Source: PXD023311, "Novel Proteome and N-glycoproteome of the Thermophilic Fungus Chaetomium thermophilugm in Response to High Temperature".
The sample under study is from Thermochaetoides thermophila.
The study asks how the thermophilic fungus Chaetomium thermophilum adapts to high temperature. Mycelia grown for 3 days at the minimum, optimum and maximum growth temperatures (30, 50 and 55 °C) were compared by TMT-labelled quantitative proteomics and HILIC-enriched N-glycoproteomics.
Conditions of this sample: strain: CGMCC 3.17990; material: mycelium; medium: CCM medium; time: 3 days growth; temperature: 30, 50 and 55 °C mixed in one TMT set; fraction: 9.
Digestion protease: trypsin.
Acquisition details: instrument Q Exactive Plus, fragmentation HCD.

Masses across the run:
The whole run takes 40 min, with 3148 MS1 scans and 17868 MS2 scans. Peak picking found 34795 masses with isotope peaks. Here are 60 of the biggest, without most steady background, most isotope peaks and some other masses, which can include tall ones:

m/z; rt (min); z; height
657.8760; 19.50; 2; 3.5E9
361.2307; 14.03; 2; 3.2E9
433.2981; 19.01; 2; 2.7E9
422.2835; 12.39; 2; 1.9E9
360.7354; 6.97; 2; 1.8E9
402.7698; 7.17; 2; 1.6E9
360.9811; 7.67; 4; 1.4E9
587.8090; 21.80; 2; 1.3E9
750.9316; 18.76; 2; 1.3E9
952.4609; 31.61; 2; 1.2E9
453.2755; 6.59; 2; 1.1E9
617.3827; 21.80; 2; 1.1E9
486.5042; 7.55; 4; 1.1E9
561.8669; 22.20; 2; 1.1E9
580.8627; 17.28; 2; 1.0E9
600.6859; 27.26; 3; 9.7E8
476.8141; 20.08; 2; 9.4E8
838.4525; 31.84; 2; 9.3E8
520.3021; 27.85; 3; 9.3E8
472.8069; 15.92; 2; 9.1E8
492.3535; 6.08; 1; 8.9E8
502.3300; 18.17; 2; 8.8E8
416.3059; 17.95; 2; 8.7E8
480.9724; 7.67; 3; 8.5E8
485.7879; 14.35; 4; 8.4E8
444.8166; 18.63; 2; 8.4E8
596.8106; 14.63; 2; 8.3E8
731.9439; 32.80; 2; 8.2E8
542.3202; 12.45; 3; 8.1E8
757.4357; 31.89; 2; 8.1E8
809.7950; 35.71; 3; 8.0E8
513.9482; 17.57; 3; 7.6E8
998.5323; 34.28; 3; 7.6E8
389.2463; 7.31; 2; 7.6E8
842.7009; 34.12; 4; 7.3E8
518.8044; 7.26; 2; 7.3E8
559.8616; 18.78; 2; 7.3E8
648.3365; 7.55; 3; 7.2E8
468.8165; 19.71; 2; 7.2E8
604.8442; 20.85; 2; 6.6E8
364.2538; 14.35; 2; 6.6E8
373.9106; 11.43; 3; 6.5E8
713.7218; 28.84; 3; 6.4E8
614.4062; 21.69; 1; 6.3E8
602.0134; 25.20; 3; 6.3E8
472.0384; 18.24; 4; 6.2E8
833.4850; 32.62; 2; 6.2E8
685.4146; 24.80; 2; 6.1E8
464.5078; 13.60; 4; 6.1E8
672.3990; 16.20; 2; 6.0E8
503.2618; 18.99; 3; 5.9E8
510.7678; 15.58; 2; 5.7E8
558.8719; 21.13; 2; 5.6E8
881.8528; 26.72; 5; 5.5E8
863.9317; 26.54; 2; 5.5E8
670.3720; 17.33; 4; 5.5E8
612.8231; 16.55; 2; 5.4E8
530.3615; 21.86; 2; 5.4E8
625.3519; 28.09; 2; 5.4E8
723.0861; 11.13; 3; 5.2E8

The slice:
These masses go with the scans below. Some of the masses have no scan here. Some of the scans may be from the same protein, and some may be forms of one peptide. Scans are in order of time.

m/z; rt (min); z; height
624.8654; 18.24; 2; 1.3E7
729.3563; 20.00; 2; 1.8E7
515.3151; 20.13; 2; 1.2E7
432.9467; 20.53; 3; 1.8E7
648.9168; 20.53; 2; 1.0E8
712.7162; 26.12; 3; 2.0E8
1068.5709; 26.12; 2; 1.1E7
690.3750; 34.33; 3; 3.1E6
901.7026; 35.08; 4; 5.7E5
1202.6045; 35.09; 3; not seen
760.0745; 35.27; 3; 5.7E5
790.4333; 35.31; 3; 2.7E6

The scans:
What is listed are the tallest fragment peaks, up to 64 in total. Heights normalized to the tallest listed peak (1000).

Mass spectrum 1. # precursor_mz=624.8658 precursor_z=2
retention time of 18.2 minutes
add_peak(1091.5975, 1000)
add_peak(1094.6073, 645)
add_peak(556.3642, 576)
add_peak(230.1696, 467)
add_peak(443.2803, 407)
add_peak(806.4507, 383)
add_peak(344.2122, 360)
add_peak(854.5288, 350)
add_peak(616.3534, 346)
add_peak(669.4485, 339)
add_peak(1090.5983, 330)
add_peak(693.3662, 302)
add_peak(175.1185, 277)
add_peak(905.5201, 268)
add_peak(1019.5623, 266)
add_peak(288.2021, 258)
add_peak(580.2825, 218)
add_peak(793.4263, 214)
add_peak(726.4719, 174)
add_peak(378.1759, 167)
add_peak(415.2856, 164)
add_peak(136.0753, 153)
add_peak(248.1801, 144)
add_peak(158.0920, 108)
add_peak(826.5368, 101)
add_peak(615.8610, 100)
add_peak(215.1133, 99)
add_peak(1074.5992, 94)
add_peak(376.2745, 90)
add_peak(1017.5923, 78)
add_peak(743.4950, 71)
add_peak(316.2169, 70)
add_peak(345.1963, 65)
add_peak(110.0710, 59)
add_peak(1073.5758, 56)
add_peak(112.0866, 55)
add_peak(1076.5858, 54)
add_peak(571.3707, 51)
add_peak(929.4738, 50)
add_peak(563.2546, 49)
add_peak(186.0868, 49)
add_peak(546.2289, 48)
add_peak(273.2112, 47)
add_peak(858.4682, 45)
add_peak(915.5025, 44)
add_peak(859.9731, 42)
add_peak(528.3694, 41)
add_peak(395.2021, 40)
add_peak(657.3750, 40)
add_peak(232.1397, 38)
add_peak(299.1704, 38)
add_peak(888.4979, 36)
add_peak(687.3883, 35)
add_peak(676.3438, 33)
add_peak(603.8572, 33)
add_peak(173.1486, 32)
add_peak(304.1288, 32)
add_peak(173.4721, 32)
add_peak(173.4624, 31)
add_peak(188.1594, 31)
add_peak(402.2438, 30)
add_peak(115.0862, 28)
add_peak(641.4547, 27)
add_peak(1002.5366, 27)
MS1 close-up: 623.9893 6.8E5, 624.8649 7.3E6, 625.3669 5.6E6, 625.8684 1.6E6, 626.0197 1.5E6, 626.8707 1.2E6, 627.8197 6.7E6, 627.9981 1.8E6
Interpreted peaks:
* 112.0866 = imm. R-NH3
* 136.0753 = imm. Y
* 158.0920 = y1-NH3
* 175.1185 = y1
* 186.0868 = GQ internal
* 215.1133 = y2-NH3
* 230.1696 = tag ion
* 232.1397 = y2
* 299.1704 = IGQ internal
* 316.2169 = a1
* 344.2122 = b1
* 378.1759 = y3-NH3
* 395.2021 = y3
* 415.2856 = a2
* 443.2803 = b2
* 528.3694 = a3
* 556.3642 = b3
* 563.2546 = y5-NH3
* 580.2825 = y5
* 615.8610 = p-H2O^2
* 616.3534 = p-NH3^2
* 641.4547 = a4
* 669.4485 = b4
* 676.3438 = y6-NH3
* 693.3662 = y6
* 726.4719 = b5
* 806.4507 = y7
* 826.5368 = a6
* 854.5288 = b6
* 888.4979 = y8-NH3
* 905.5201 = y8
* 1017.5923 = b7
Peptide call: [+229.1629]-NVIIGQYGR [confident, 99%]

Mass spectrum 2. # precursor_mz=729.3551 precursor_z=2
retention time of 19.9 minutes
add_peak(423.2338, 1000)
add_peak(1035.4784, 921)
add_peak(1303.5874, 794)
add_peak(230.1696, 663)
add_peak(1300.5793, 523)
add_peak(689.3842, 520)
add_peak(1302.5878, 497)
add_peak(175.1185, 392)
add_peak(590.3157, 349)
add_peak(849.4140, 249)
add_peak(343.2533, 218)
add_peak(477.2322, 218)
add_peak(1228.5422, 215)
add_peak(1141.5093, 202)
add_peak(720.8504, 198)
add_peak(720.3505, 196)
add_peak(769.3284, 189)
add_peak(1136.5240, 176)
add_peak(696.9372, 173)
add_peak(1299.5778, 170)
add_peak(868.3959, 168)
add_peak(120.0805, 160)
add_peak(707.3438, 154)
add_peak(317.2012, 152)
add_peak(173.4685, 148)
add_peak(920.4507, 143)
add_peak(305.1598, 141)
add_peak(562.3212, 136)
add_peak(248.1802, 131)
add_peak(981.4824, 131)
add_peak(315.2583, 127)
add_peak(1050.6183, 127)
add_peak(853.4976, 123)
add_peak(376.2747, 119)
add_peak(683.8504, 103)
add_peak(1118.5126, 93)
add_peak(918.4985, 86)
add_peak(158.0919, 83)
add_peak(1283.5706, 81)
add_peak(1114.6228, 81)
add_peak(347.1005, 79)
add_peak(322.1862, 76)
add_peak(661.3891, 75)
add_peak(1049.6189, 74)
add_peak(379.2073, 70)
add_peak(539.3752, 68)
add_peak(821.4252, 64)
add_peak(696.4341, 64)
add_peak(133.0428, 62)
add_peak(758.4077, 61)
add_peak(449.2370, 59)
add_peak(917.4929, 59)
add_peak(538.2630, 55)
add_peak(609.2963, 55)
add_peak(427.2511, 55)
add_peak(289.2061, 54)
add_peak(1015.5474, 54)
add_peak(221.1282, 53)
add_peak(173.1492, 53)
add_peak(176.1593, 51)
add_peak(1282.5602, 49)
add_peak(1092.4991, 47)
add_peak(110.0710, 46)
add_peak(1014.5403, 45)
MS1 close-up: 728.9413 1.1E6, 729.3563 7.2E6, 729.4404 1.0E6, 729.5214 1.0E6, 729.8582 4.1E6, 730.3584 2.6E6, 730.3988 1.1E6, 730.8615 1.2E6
Interpreted peaks:
* 120.0805 = imm. F
* 133.0428 = imm. C(cam)
* 158.0919 = y1-NH3
* 175.1185 = y1
* 230.1696 = tag ion
* 289.2061 = a1
* 305.1598 = y2-NH3
* 317.2012 = b1
* 322.1862 = y2
* 347.1005 = C[+57.0215]AD internal
* 423.2338 = y3
* 449.2370 = a2
* 477.2322 = b2
* 538.2630 = y4
* 562.3212 = a3
* 590.3157 = b3
* 609.2963 = y5
* 661.3891 = a4
* 689.3842 = b4
* 720.3505 = p-H2O^2
* 720.8504 = p-H2O^2 isotope
* 769.3284 = y6
* 849.4140 = b5
* 868.3959 = y7
* 920.4507 = b6
* 981.4824 = y8
* 1035.4784 = b7
* 1118.5126 = b8-H2O
* 1136.5240 = b8
* 1141.5093 = y9
Peptide call: [+229.1629]-SC[+57.0215]LVC[+57.0215]ADTFR [confident, 99%]

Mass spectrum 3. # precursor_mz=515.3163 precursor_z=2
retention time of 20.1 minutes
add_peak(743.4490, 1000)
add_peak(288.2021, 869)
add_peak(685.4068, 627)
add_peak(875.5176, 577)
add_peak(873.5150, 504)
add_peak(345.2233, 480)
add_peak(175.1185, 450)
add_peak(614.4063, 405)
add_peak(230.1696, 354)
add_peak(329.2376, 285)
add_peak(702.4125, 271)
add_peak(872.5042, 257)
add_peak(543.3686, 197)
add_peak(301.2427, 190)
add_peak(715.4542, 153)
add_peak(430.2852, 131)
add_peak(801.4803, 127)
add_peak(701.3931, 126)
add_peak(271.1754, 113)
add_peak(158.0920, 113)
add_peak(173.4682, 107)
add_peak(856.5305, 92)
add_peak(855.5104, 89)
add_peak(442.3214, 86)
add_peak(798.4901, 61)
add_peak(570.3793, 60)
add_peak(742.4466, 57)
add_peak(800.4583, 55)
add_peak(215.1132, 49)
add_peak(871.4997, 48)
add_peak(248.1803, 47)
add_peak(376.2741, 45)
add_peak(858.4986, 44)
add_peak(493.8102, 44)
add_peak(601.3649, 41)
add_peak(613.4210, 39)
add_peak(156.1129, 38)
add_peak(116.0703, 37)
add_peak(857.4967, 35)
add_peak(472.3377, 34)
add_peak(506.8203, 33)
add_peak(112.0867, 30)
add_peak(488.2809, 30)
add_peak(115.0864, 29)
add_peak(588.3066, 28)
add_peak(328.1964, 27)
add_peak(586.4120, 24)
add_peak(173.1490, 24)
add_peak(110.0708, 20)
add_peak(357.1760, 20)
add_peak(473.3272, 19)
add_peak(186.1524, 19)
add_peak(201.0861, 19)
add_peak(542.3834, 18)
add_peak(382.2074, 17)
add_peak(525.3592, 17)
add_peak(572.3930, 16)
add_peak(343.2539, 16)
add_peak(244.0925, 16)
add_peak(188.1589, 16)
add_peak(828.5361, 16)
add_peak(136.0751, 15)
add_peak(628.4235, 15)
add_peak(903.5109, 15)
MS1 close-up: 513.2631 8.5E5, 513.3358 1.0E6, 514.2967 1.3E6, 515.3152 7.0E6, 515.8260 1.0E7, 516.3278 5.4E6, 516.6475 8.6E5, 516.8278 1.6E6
Interpreted peaks:
* 112.0867 = imm. R-NH3
* 158.0920 = y1-NH3
* 175.1185 = y1
* 215.1132 = y2-NH3
* 230.1696 = tag ion
* 301.2427 = a1
* 328.1964 = y3-NH3
* 329.2376 = b1
* 345.2233 = y3
* 357.1760 = LQD internal
* 442.3214 = b2
* 542.3834 = a3
* 570.3793 = b3
* 588.3066 = y5
* 685.4068 = b4
* 701.3931 = y6
* 798.4901 = b5
* 855.5104 = b6
Peptide call: [+229.1629]-VLQDLGR [confident, 99%]

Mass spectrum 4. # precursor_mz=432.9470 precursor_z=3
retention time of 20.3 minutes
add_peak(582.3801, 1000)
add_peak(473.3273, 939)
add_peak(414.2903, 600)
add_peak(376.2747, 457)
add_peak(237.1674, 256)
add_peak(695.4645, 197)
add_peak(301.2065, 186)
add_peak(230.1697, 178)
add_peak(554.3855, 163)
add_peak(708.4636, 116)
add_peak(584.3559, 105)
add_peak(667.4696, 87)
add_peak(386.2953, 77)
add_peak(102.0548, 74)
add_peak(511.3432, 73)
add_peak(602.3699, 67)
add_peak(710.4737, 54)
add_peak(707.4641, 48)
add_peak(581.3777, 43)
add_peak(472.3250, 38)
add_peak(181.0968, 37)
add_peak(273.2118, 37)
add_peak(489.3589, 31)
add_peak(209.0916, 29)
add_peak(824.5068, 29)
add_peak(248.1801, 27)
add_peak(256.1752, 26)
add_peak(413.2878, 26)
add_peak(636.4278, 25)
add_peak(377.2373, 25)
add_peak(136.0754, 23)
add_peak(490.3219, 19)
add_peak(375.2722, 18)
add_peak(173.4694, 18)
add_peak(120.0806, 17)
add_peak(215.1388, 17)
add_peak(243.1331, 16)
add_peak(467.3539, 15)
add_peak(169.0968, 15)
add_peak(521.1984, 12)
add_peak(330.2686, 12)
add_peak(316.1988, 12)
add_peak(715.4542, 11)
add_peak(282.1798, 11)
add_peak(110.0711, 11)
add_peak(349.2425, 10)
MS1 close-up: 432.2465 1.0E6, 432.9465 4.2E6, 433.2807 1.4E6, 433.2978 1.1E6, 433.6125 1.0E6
Interpreted peaks:
* 102.0548 = imm. E
* 169.0968 = PA internal
* 215.1388 = IE-CO internal
* 230.1697 = tag ion
* 237.1674 = y2^2
* 243.1331 = IE internal
* 273.2118 = a1
* 282.1798 = IPA internal
* 301.2065 = b1
* 376.2747 = y1
* 386.2953 = a2
* 414.2903 = b2
* 473.3273 = y2
* 511.3432 = b3
* 554.3855 = a4
* 582.3801 = b4
* 584.3559 = y3-H2O
* 602.3699 = y3
* 667.4696 = a5
* 695.4645 = b5
* 715.4542 = y4
* 824.5068 = b6
Peptide call: [+229.1629]-AIPAIEPK[+229.1629] [confident, 99%]

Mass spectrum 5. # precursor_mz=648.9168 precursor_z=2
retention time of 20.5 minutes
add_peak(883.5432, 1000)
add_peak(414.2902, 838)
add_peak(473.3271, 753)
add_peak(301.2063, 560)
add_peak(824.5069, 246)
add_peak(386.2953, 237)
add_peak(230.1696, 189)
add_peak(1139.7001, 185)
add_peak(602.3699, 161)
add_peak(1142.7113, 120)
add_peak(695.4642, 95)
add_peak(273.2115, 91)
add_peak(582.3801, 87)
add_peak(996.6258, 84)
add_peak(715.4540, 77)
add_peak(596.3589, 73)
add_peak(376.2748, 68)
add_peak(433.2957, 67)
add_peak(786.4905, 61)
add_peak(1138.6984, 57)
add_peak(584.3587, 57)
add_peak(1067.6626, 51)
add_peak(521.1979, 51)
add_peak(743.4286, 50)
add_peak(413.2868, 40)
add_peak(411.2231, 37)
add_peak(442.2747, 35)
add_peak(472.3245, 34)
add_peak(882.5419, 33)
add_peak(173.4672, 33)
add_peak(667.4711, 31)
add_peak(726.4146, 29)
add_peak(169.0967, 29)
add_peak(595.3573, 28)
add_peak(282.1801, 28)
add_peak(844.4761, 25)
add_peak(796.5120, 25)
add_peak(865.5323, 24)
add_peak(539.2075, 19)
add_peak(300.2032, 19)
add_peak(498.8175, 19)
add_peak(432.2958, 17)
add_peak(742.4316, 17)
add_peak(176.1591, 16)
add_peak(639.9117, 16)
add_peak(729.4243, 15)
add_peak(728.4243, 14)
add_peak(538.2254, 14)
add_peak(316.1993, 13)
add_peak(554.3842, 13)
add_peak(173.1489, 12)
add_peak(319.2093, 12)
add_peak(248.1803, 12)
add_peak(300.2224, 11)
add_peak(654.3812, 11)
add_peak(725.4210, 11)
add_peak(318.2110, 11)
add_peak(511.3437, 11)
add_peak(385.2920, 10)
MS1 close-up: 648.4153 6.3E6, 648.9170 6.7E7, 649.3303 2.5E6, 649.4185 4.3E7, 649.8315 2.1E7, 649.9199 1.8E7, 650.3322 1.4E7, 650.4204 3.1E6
Same neutral mass as scan 4, in a different charge state and at about the same time. The peaks in common include that scan's b3, b4, b5, b6, y1, y2, y3 and y4.
Interpreted peaks:
* 169.0967 = PA internal
* 230.1696 = tag ion
* 273.2115 = a1
* 282.1801 = IPA internal
* 301.2063 = b1
* 376.2748 = y1
* 386.2953 = a2
* 411.2231 = PAIE internal
* 414.2902 = b2
* 442.2747 = y6^2
* 473.3271 = y2
* 498.8175 = y7^2
* 511.3437 = b3
* 554.3842 = a4
* 582.3801 = b4
* 584.3587 = y3-H2O
* 602.3699 = y3
* 639.9117 = p-H2O^2
* 667.4711 = a5
* 695.4642 = b5
* 715.4540 = y4
* 786.4905 = y5
* 796.5120 = a6
* 824.5069 = b6
* 865.5323 = y6-H2O
* 883.5432 = y6
* 996.6258 = y7
Peptide call: [+229.1629]-AIPAIEPK[+229.1629] [confident, 99%]

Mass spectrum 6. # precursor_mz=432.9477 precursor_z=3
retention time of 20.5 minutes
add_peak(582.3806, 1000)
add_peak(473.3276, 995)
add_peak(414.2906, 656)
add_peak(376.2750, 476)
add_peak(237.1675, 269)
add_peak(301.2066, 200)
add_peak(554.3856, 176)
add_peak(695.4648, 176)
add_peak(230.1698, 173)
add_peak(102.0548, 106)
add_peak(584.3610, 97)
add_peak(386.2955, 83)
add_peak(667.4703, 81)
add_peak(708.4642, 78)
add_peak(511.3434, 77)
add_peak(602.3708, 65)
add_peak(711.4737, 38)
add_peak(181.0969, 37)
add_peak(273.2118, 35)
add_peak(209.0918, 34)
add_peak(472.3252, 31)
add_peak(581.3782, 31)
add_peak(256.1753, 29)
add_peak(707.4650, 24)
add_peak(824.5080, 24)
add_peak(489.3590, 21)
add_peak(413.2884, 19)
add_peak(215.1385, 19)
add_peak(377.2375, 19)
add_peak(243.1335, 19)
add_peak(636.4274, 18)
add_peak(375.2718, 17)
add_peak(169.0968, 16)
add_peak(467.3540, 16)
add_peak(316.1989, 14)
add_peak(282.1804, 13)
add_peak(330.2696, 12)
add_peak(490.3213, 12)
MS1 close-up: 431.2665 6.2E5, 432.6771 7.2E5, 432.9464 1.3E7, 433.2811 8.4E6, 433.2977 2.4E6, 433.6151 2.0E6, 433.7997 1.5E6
The same precursor as scan 4 and at about the same time. Shared peaks include that scan's b3, b4, b5, b6, y1, y2, y2^2 and y3.
Interpreted peaks:
* 102.0548 = imm. E
* 169.0968 = PA internal
* 215.1385 = IE-CO internal
* 230.1698 = tag ion
* 237.1675 = y2^2
* 243.1335 = IE internal
* 273.2118 = a1
* 282.1804 = IPA internal
* 301.2066 = b1
* 376.2750 = y1
* 386.2955 = a2
* 414.2906 = b2
* 473.3276 = y2
* 511.3434 = b3
* 554.3856 = a4
* 582.3806 = b4
* 584.3610 = y3-H2O
* 602.3708 = y3
* 667.4703 = a5
* 695.4648 = b5
* 824.5080 = b6
Peptide call: [+229.1629]-AIPAIEPK[+229.1629] [confident, 99%]

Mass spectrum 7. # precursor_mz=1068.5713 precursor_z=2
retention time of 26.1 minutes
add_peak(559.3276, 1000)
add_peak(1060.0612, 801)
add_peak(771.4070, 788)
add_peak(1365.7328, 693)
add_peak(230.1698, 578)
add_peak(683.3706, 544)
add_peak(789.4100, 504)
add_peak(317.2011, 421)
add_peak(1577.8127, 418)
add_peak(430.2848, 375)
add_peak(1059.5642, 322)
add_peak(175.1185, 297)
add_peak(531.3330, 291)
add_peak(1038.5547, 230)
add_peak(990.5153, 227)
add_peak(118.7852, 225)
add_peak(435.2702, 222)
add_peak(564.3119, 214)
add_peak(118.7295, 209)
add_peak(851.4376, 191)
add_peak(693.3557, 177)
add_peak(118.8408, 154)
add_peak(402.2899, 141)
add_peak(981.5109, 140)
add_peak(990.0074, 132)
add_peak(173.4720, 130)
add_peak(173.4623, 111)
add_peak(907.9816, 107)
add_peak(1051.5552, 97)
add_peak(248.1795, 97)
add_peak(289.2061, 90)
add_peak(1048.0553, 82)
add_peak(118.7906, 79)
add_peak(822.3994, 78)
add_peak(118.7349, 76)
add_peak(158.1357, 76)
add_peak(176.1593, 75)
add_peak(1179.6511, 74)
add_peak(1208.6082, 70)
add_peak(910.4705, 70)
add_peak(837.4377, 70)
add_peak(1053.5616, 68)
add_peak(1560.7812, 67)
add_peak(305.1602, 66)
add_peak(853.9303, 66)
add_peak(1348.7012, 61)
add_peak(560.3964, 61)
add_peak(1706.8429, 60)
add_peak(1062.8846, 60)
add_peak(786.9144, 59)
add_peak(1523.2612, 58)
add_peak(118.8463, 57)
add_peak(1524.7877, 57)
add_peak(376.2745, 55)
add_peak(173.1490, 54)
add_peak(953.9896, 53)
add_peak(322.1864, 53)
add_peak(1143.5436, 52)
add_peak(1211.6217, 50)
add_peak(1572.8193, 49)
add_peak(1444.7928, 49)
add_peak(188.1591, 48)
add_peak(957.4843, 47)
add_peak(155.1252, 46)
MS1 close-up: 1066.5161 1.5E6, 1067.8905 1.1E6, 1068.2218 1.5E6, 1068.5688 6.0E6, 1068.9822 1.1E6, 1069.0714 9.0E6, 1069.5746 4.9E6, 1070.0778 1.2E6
Interpreted peaks:
* 175.1185 = y1
* 230.1698 = tag ion
* 289.2061 = a1
* 305.1602 = y2-NH3
* 317.2011 = b1
* 322.1864 = y2
* 402.2899 = a2
* 430.2848 = b2
* 435.2702 = y3
* 531.3330 = a3
* 559.3276 = b3
* 564.3119 = y4
* 683.3706 = y8^2
* 693.3557 = y5
* 771.4070 = b5
* 786.9144 = b9^2
* 789.4100 = y10^2
* 822.3994 = y6
* 851.4376 = b10^2
* 853.9303 = y11^2
* 907.9816 = b11^2
* 910.4705 = y12^2
* 957.4843 = b6
* 981.5109 = b12^2
* 1059.5642 = p-H2O^2
* 1060.0612 = p-NH3^2
* 1179.6511 = y7
* 1348.7012 = y8-NH3
* 1365.7328 = y8
* 1560.7812 = y10-NH3
* 1572.8193 = b9
* 1577.8127 = y10
* 1706.8429 = y11
Peptide call: [+229.1629]-SLEPDWK[+229.1629]EEEIFR [confident, 99%]

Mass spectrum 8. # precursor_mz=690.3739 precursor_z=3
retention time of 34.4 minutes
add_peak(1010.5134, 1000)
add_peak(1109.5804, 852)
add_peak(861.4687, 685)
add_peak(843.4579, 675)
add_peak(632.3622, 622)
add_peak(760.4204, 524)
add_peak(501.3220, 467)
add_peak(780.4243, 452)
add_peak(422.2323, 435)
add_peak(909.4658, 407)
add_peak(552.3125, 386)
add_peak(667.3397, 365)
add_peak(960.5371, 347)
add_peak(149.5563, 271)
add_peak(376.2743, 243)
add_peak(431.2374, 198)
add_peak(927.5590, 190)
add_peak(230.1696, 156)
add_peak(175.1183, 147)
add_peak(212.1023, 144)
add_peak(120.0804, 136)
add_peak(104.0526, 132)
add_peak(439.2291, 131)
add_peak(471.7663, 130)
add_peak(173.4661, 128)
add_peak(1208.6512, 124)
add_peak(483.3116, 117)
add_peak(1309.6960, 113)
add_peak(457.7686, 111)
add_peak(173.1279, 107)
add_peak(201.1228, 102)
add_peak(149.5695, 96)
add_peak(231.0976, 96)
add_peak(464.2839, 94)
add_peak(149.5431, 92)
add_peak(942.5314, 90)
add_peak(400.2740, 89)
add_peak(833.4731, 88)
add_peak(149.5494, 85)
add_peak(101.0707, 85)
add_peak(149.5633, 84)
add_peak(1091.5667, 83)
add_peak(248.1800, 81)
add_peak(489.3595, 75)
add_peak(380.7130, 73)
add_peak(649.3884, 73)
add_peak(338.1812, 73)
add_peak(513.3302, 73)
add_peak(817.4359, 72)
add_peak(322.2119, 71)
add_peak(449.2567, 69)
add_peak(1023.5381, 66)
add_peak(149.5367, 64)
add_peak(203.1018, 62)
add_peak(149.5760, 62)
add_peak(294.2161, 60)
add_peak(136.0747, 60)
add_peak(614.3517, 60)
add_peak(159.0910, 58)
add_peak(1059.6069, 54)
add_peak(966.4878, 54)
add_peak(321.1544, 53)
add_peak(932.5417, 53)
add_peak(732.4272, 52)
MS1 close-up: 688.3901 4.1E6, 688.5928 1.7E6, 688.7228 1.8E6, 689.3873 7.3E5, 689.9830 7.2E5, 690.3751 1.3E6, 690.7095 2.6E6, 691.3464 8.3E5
Interpreted peaks:
* 101.0707 = imm. Q
* 104.0526 = imm. M
* 136.0747 = imm. Y
* 173.1279 = TV-CO internal
* 175.1183 = y1
* 201.1228 = TV internal
* 203.1018 = TE-CO internal
* 230.1696 = tag ion
* 231.0976 = TE internal
* 321.1544 = y2-NH3
* 338.1812 = y2
* 400.2740 = b2
* 439.2291 = y3
* 483.3116 = b3-H2O
* 501.3220 = b3
* 552.3125 = y4
* 614.3517 = b4-H2O
* 632.3622 = b4
* 667.3397 = y5
* 732.4272 = a5
* 760.4204 = b5
* 780.4243 = y6
* 833.4731 = a6
* 843.4579 = b6-H2O
* 861.4687 = b6
* 909.4658 = y7
* 932.5417 = a7
* 942.5314 = b7-H2O
* 960.5371 = b7
* 1010.5134 = y8
* 1059.6069 = b8
* 1091.5667 = y9-H2O
* 1109.5804 = y9
* 1208.6512 = y10
* 1309.6960 = y11
Peptide call: [+229.1629]-GLTMQTVVTELDLTYR [confident, 99%]

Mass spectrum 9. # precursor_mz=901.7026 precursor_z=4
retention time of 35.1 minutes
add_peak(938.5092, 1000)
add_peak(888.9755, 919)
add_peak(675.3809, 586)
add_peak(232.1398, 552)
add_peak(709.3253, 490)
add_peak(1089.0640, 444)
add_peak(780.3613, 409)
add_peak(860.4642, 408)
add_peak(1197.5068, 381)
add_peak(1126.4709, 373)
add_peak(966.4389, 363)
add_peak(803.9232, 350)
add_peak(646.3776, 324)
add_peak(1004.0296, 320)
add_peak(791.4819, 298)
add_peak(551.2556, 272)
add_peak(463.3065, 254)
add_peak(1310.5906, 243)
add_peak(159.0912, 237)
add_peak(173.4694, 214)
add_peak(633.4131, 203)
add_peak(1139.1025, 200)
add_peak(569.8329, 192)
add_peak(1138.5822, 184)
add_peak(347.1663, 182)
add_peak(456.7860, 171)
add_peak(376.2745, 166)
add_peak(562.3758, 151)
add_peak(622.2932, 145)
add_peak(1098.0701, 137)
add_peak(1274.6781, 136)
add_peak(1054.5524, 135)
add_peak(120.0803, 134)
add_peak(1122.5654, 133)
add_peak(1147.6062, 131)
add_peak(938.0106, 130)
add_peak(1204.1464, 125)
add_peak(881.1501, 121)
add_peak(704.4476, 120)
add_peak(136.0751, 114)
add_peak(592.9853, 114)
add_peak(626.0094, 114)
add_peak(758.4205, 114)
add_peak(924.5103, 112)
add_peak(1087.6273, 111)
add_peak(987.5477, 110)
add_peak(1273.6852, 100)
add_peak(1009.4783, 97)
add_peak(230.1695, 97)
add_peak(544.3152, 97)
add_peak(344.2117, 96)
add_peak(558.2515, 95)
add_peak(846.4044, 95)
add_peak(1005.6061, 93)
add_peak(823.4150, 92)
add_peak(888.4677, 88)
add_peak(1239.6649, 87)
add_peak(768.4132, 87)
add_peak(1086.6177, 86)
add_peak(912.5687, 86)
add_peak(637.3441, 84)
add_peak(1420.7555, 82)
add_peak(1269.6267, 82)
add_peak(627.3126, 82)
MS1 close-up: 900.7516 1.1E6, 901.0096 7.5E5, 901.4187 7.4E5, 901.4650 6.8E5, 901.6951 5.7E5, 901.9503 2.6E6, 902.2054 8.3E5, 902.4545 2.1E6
Interpreted peaks:
* 120.0803 = imm. F
* 159.0912 = imm. W
* 230.1695 = tag ion
* 232.1398 = y2
* 344.2117 = b1
* 347.1663 = y3
* 456.7860 = b4^2
* 551.2556 = y5
* 569.8329 = b6^2
* 622.2932 = y6
* 675.3809 = b8^2
* 709.3253 = y7
* 780.3613 = y8
* 803.9232 = b10^2
* 860.4642 = b11^2
* 888.9755 = b12^2
* 912.5687 = b4
* 938.5092 = b13^2
* 966.4389 = y9
* 1004.0296 = b14^2
* 1054.5524 = b15^2
* 1089.0640 = b16-H2O^2
* 1098.0701 = b16^2
* 1126.4709 = y10
* 1147.6062 = b17^2
* 1197.5068 = y11
* 1204.1464 = b18^2
* 1239.6649 = b19^2
* 1310.5906 = y12
Peptide call: [+229.1629]-NPNK[+229.1629]PEPNPC[+57.0215]LGVMTSVLAC[+57.0215]WASAGFN[+0.9840]GR [confident, 99%]

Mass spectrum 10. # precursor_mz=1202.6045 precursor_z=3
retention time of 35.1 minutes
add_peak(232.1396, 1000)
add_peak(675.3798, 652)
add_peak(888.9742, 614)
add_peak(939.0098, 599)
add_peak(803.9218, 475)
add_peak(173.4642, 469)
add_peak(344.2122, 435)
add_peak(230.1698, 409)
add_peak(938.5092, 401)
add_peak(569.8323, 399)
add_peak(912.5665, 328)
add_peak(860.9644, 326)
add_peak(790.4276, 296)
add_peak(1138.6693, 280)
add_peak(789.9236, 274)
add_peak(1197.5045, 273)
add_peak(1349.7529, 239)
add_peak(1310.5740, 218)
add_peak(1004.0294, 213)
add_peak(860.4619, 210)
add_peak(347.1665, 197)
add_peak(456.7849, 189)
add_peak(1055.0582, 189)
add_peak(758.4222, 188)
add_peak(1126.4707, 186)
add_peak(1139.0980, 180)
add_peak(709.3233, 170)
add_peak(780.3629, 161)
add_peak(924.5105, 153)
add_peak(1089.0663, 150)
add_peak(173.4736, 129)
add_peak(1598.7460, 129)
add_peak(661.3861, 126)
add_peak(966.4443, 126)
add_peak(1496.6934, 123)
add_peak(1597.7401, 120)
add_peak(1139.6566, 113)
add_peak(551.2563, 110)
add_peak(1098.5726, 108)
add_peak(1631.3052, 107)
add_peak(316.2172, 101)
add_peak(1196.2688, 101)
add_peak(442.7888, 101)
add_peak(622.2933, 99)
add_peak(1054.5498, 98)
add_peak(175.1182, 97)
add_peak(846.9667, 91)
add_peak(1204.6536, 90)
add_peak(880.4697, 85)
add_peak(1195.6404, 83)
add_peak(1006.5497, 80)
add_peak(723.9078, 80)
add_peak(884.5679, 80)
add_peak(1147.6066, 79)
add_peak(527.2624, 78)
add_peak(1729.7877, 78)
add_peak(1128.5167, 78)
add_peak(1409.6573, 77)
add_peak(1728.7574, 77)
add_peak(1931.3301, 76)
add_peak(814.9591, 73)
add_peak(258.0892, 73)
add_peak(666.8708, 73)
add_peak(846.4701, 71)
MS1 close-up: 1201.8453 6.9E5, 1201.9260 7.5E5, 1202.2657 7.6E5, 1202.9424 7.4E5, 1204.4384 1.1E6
Interpreted peaks:
* 175.1182 = y1
* 230.1698 = tag ion
* 232.1396 = y2
* 258.0892 = PC[+57.0215] internal
* 316.2172 = a1
* 344.2122 = b1
* 347.1665 = y3
* 456.7849 = b4^2
* 527.2624 = PC[+57.0215]LGV internal
* 551.2563 = y5
* 569.8323 = b6^2
* 622.2933 = y6
* 666.8708 = b8-NH3^2
* 675.3798 = b8^2
* 709.3233 = y7
* 723.9078 = b9^2
* 780.3629 = y8
* 803.9218 = b10^2
* 860.4619 = b11^2
* 860.9644 = b11^2 isotope
* 880.4697 = b12-NH3^2
* 884.5679 = a4
* 888.9742 = b12^2
* 912.5665 = b4
* 938.5092 = b13^2
* 939.0098 = b13^2 isotope
* 966.4443 = y9
* 1004.0294 = b14^2
* 1054.5498 = b15^2
* 1055.0582 = b15^2 isotope
* 1089.0663 = b16-H2O^2
* 1126.4707 = y10
* 1138.6693 = b6
* 1139.0980 = b17-NH3^2
* 1147.6066 = b17^2
* 1195.6404 = b18-NH3^2
* 1197.5045 = y11
* 1349.7529 = b8
* 1409.6573 = y13
* 1496.6934 = y14
* 1597.7401 = y15
* 1598.7460 = y15 isotope
Peptide call: [+229.1629]-NPNK[+229.1629]PEPNPC[+57.0215]LGVMTSVLAC[+57.0215]WASAGFN[+0.9840]GR at M+2 [fairly confident, 90%]

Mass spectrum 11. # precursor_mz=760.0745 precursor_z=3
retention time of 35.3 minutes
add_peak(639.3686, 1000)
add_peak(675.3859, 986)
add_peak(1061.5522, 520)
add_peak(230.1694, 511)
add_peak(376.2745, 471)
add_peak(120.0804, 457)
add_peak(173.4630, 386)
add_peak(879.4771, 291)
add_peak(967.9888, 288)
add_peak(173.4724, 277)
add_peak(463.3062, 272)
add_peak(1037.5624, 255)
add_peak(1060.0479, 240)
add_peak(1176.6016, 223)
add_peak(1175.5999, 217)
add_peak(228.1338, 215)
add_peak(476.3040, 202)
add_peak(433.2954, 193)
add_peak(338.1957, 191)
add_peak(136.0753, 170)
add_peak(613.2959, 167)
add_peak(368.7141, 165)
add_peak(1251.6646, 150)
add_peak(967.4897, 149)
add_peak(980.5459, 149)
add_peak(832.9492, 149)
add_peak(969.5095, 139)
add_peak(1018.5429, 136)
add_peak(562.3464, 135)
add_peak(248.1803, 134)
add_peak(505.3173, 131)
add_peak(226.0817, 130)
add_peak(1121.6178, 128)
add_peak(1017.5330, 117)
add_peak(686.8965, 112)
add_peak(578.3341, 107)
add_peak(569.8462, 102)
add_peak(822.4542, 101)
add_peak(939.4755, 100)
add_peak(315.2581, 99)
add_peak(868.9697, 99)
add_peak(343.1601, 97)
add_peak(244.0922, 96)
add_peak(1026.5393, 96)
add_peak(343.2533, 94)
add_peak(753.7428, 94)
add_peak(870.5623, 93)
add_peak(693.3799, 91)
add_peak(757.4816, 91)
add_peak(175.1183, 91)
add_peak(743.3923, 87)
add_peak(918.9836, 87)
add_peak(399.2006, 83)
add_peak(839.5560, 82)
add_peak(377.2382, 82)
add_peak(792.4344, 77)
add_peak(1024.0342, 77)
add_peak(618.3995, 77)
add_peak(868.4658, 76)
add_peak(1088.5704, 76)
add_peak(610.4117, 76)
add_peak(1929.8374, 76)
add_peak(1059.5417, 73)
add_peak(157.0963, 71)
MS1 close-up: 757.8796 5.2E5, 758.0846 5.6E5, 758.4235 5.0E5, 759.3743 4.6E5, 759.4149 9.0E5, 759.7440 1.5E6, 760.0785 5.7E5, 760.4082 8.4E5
Interpreted peaks:
* 120.0804 = imm. F
* 136.0753 = imm. Y
* 230.1694 = tag ion
* 338.1957 = y4^2
* 377.2382 = b1
* 399.2006 = PPFG internal
* 463.3062 = y2
* 476.3040 = b2
* 578.3341 = y3
* 613.2959 = PPFGVD internal
* 639.3686 = b3
* 675.3859 = y4
* 822.4542 = y5
* 879.4771 = y6
* 980.5459 = b6
* 1026.5393 = y7
* 1037.5624 = b7
* 1251.6646 = b9
Peptide call: [+229.1629]-FVYPPFGVDFGFPDK[+229.1629]S at M+1 [confident, 99%]

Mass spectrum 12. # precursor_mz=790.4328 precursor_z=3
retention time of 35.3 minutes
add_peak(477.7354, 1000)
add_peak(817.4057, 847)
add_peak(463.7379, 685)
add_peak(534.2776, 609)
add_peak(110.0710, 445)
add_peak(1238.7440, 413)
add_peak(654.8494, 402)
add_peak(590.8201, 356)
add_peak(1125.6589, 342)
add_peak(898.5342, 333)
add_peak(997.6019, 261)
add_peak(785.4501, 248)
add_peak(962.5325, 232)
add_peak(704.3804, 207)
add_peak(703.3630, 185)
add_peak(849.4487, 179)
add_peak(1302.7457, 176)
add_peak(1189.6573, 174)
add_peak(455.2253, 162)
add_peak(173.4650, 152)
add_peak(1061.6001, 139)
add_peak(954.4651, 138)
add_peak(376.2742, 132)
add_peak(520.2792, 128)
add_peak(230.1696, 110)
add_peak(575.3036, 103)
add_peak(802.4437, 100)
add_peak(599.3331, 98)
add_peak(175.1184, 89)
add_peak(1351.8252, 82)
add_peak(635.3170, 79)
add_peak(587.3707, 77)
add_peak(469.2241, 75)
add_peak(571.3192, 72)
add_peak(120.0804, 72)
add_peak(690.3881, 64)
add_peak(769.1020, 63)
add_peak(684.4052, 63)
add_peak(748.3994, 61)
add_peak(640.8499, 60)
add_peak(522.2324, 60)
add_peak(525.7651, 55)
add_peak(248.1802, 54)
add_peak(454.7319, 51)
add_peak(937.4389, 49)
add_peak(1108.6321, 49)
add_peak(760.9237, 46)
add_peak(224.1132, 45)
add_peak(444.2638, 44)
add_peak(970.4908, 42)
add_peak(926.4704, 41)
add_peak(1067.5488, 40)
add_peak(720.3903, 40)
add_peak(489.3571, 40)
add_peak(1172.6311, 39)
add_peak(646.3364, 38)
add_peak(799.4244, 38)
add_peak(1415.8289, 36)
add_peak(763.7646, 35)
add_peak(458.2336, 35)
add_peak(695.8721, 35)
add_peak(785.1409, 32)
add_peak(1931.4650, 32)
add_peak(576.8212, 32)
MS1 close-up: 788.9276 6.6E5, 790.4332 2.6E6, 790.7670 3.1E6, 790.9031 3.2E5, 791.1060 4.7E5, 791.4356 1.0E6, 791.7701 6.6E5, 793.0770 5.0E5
Interpreted peaks:
* 110.0710 = imm. H
* 175.1184 = y1
* 230.1696 = tag ion
* 444.2638 = b2
* 458.2336 = y4-CH4SO
* 469.2241 = b6-NH3^2
* 477.7354 = b6^2
* 522.2324 = y4
* 525.7651 = b7-NH3^2
* 534.2776 = b7^2
* 571.3192 = y5-CH4SO
* 575.3036 = b3
* 590.8201 = b8^2
* 635.3170 = y5
* 646.3364 = b9-NH3^2
* 654.8494 = b9^2
* 684.4052 = y6-CH4SO
* 695.8721 = b10-NH3^2
* 703.3630 = b4
* 704.3804 = b10^2
* 748.3994 = y6
* 760.9237 = b11^2
* 769.1020 = p-CH4SO^3
* 785.4501 = y7-CH4SO
* 802.4437 = b12-H2O^2
* 817.4057 = b5
* 849.4487 = y7
* 898.5342 = y8-CH4SO
* 926.4704 = a6
* 937.4389 = b6-NH3
* 954.4651 = b6
* 962.5325 = y8
* 997.6019 = y9-CH4SO
* 1061.6001 = y9
* 1067.5488 = b7
* 1125.6589 = y10-CH4SO
* 1172.6311 = y10-NH3
* 1189.6573 = y10
* 1238.7440 = y11-CH4SO
* 1302.7457 = y11
* 1351.8252 = y12-CH4SO
* 1415.8289 = y12
Peptide call: [+229.1629]-DVMQNHLLQVLTLLAM[+15.9949]ER [confident, 99%]

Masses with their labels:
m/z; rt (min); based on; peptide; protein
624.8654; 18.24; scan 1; [+229.1629]-NVIIGQYGR; Glucose-6-phosphate 1-dehydrogenase (G0SCL4)
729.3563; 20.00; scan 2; [+229.1629]-SC[+57.0215]LVC[+57.0215]ADTFR; Signal recognition particle 54 kDa protein (G0SD15)
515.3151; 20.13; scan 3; [+229.1629]-VLQDLGR; Signal recognition particle 54 kDa protein (G0SD15)
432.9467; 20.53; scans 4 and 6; [+229.1629]-AIPAIEPK[+229.1629]; Glucose-6-phosphate 1-dehydrogenase (G0SCL4)
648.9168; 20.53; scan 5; [+229.1629]-AIPAIEPK[+229.1629]; Glucose-6-phosphate 1-dehydrogenase (G0SCL4)
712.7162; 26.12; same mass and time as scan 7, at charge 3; [+229.1629]-SLEPDWK[+229.1629]EEEIFR; Glucose-6-phosphate 1-dehydrogenase (G0SCL4)
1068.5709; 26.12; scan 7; [+229.1629]-SLEPDWK[+229.1629]EEEIFR; Glucose-6-phosphate 1-dehydrogenase (G0SCL4)
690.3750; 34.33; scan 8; [+229.1629]-GLTMQTVVTELDLTYR; Glucose-6-phosphate 1-dehydrogenase (G0SCL4)
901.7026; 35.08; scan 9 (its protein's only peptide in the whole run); [+229.1629]-NPNK[+229.1629]PEPNPC[+57.0215]LGVMTSVLAC[+57.0215]WASAGFN[+0.9840]GR; Small ribosomal subunit protein mS37 (G0S359) (rests on one peptide)
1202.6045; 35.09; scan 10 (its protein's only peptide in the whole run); [+229.1629]-NPNK[+229.1629]PEPNPC[+57.0215]LGVMTSVLAC[+57.0215]WASAGFN[+0.9840]GR at M+2; Small ribosomal subunit protein mS37 (G0S359) (rests on one peptide)
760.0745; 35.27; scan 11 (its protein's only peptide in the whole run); [+229.1629]-FVYPPFGVDFGFPDK[+229.1629]S at M+1; Reductase-like protein (G0S0W6) (rests on one peptide)
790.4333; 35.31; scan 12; [+229.1629]-DVMQNHLLQVLTLLAM[+15.9949]ER; Glucose-6-phosphate 1-dehydrogenase (G0SCL4)

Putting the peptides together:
- Scans 1, 4, 5, 6, 7, 8 and 12: 5 peptides of Glucose-6-phosphate 1-dehydrogenase (CTHT_0057650, G0SCL4, Chaetomium thermophilum). These scans cover residues 173-185, 245-262, 281-297 and 393-408 of its 576 residues.
- Scans 2 and 3: 2 peptides of Signal recognition particle 54 kDa protein (CTHT_0050420, G0SD15, Chaetomium thermophilum). These scans cover residues 2-8 and 132-141 of its 514 residues.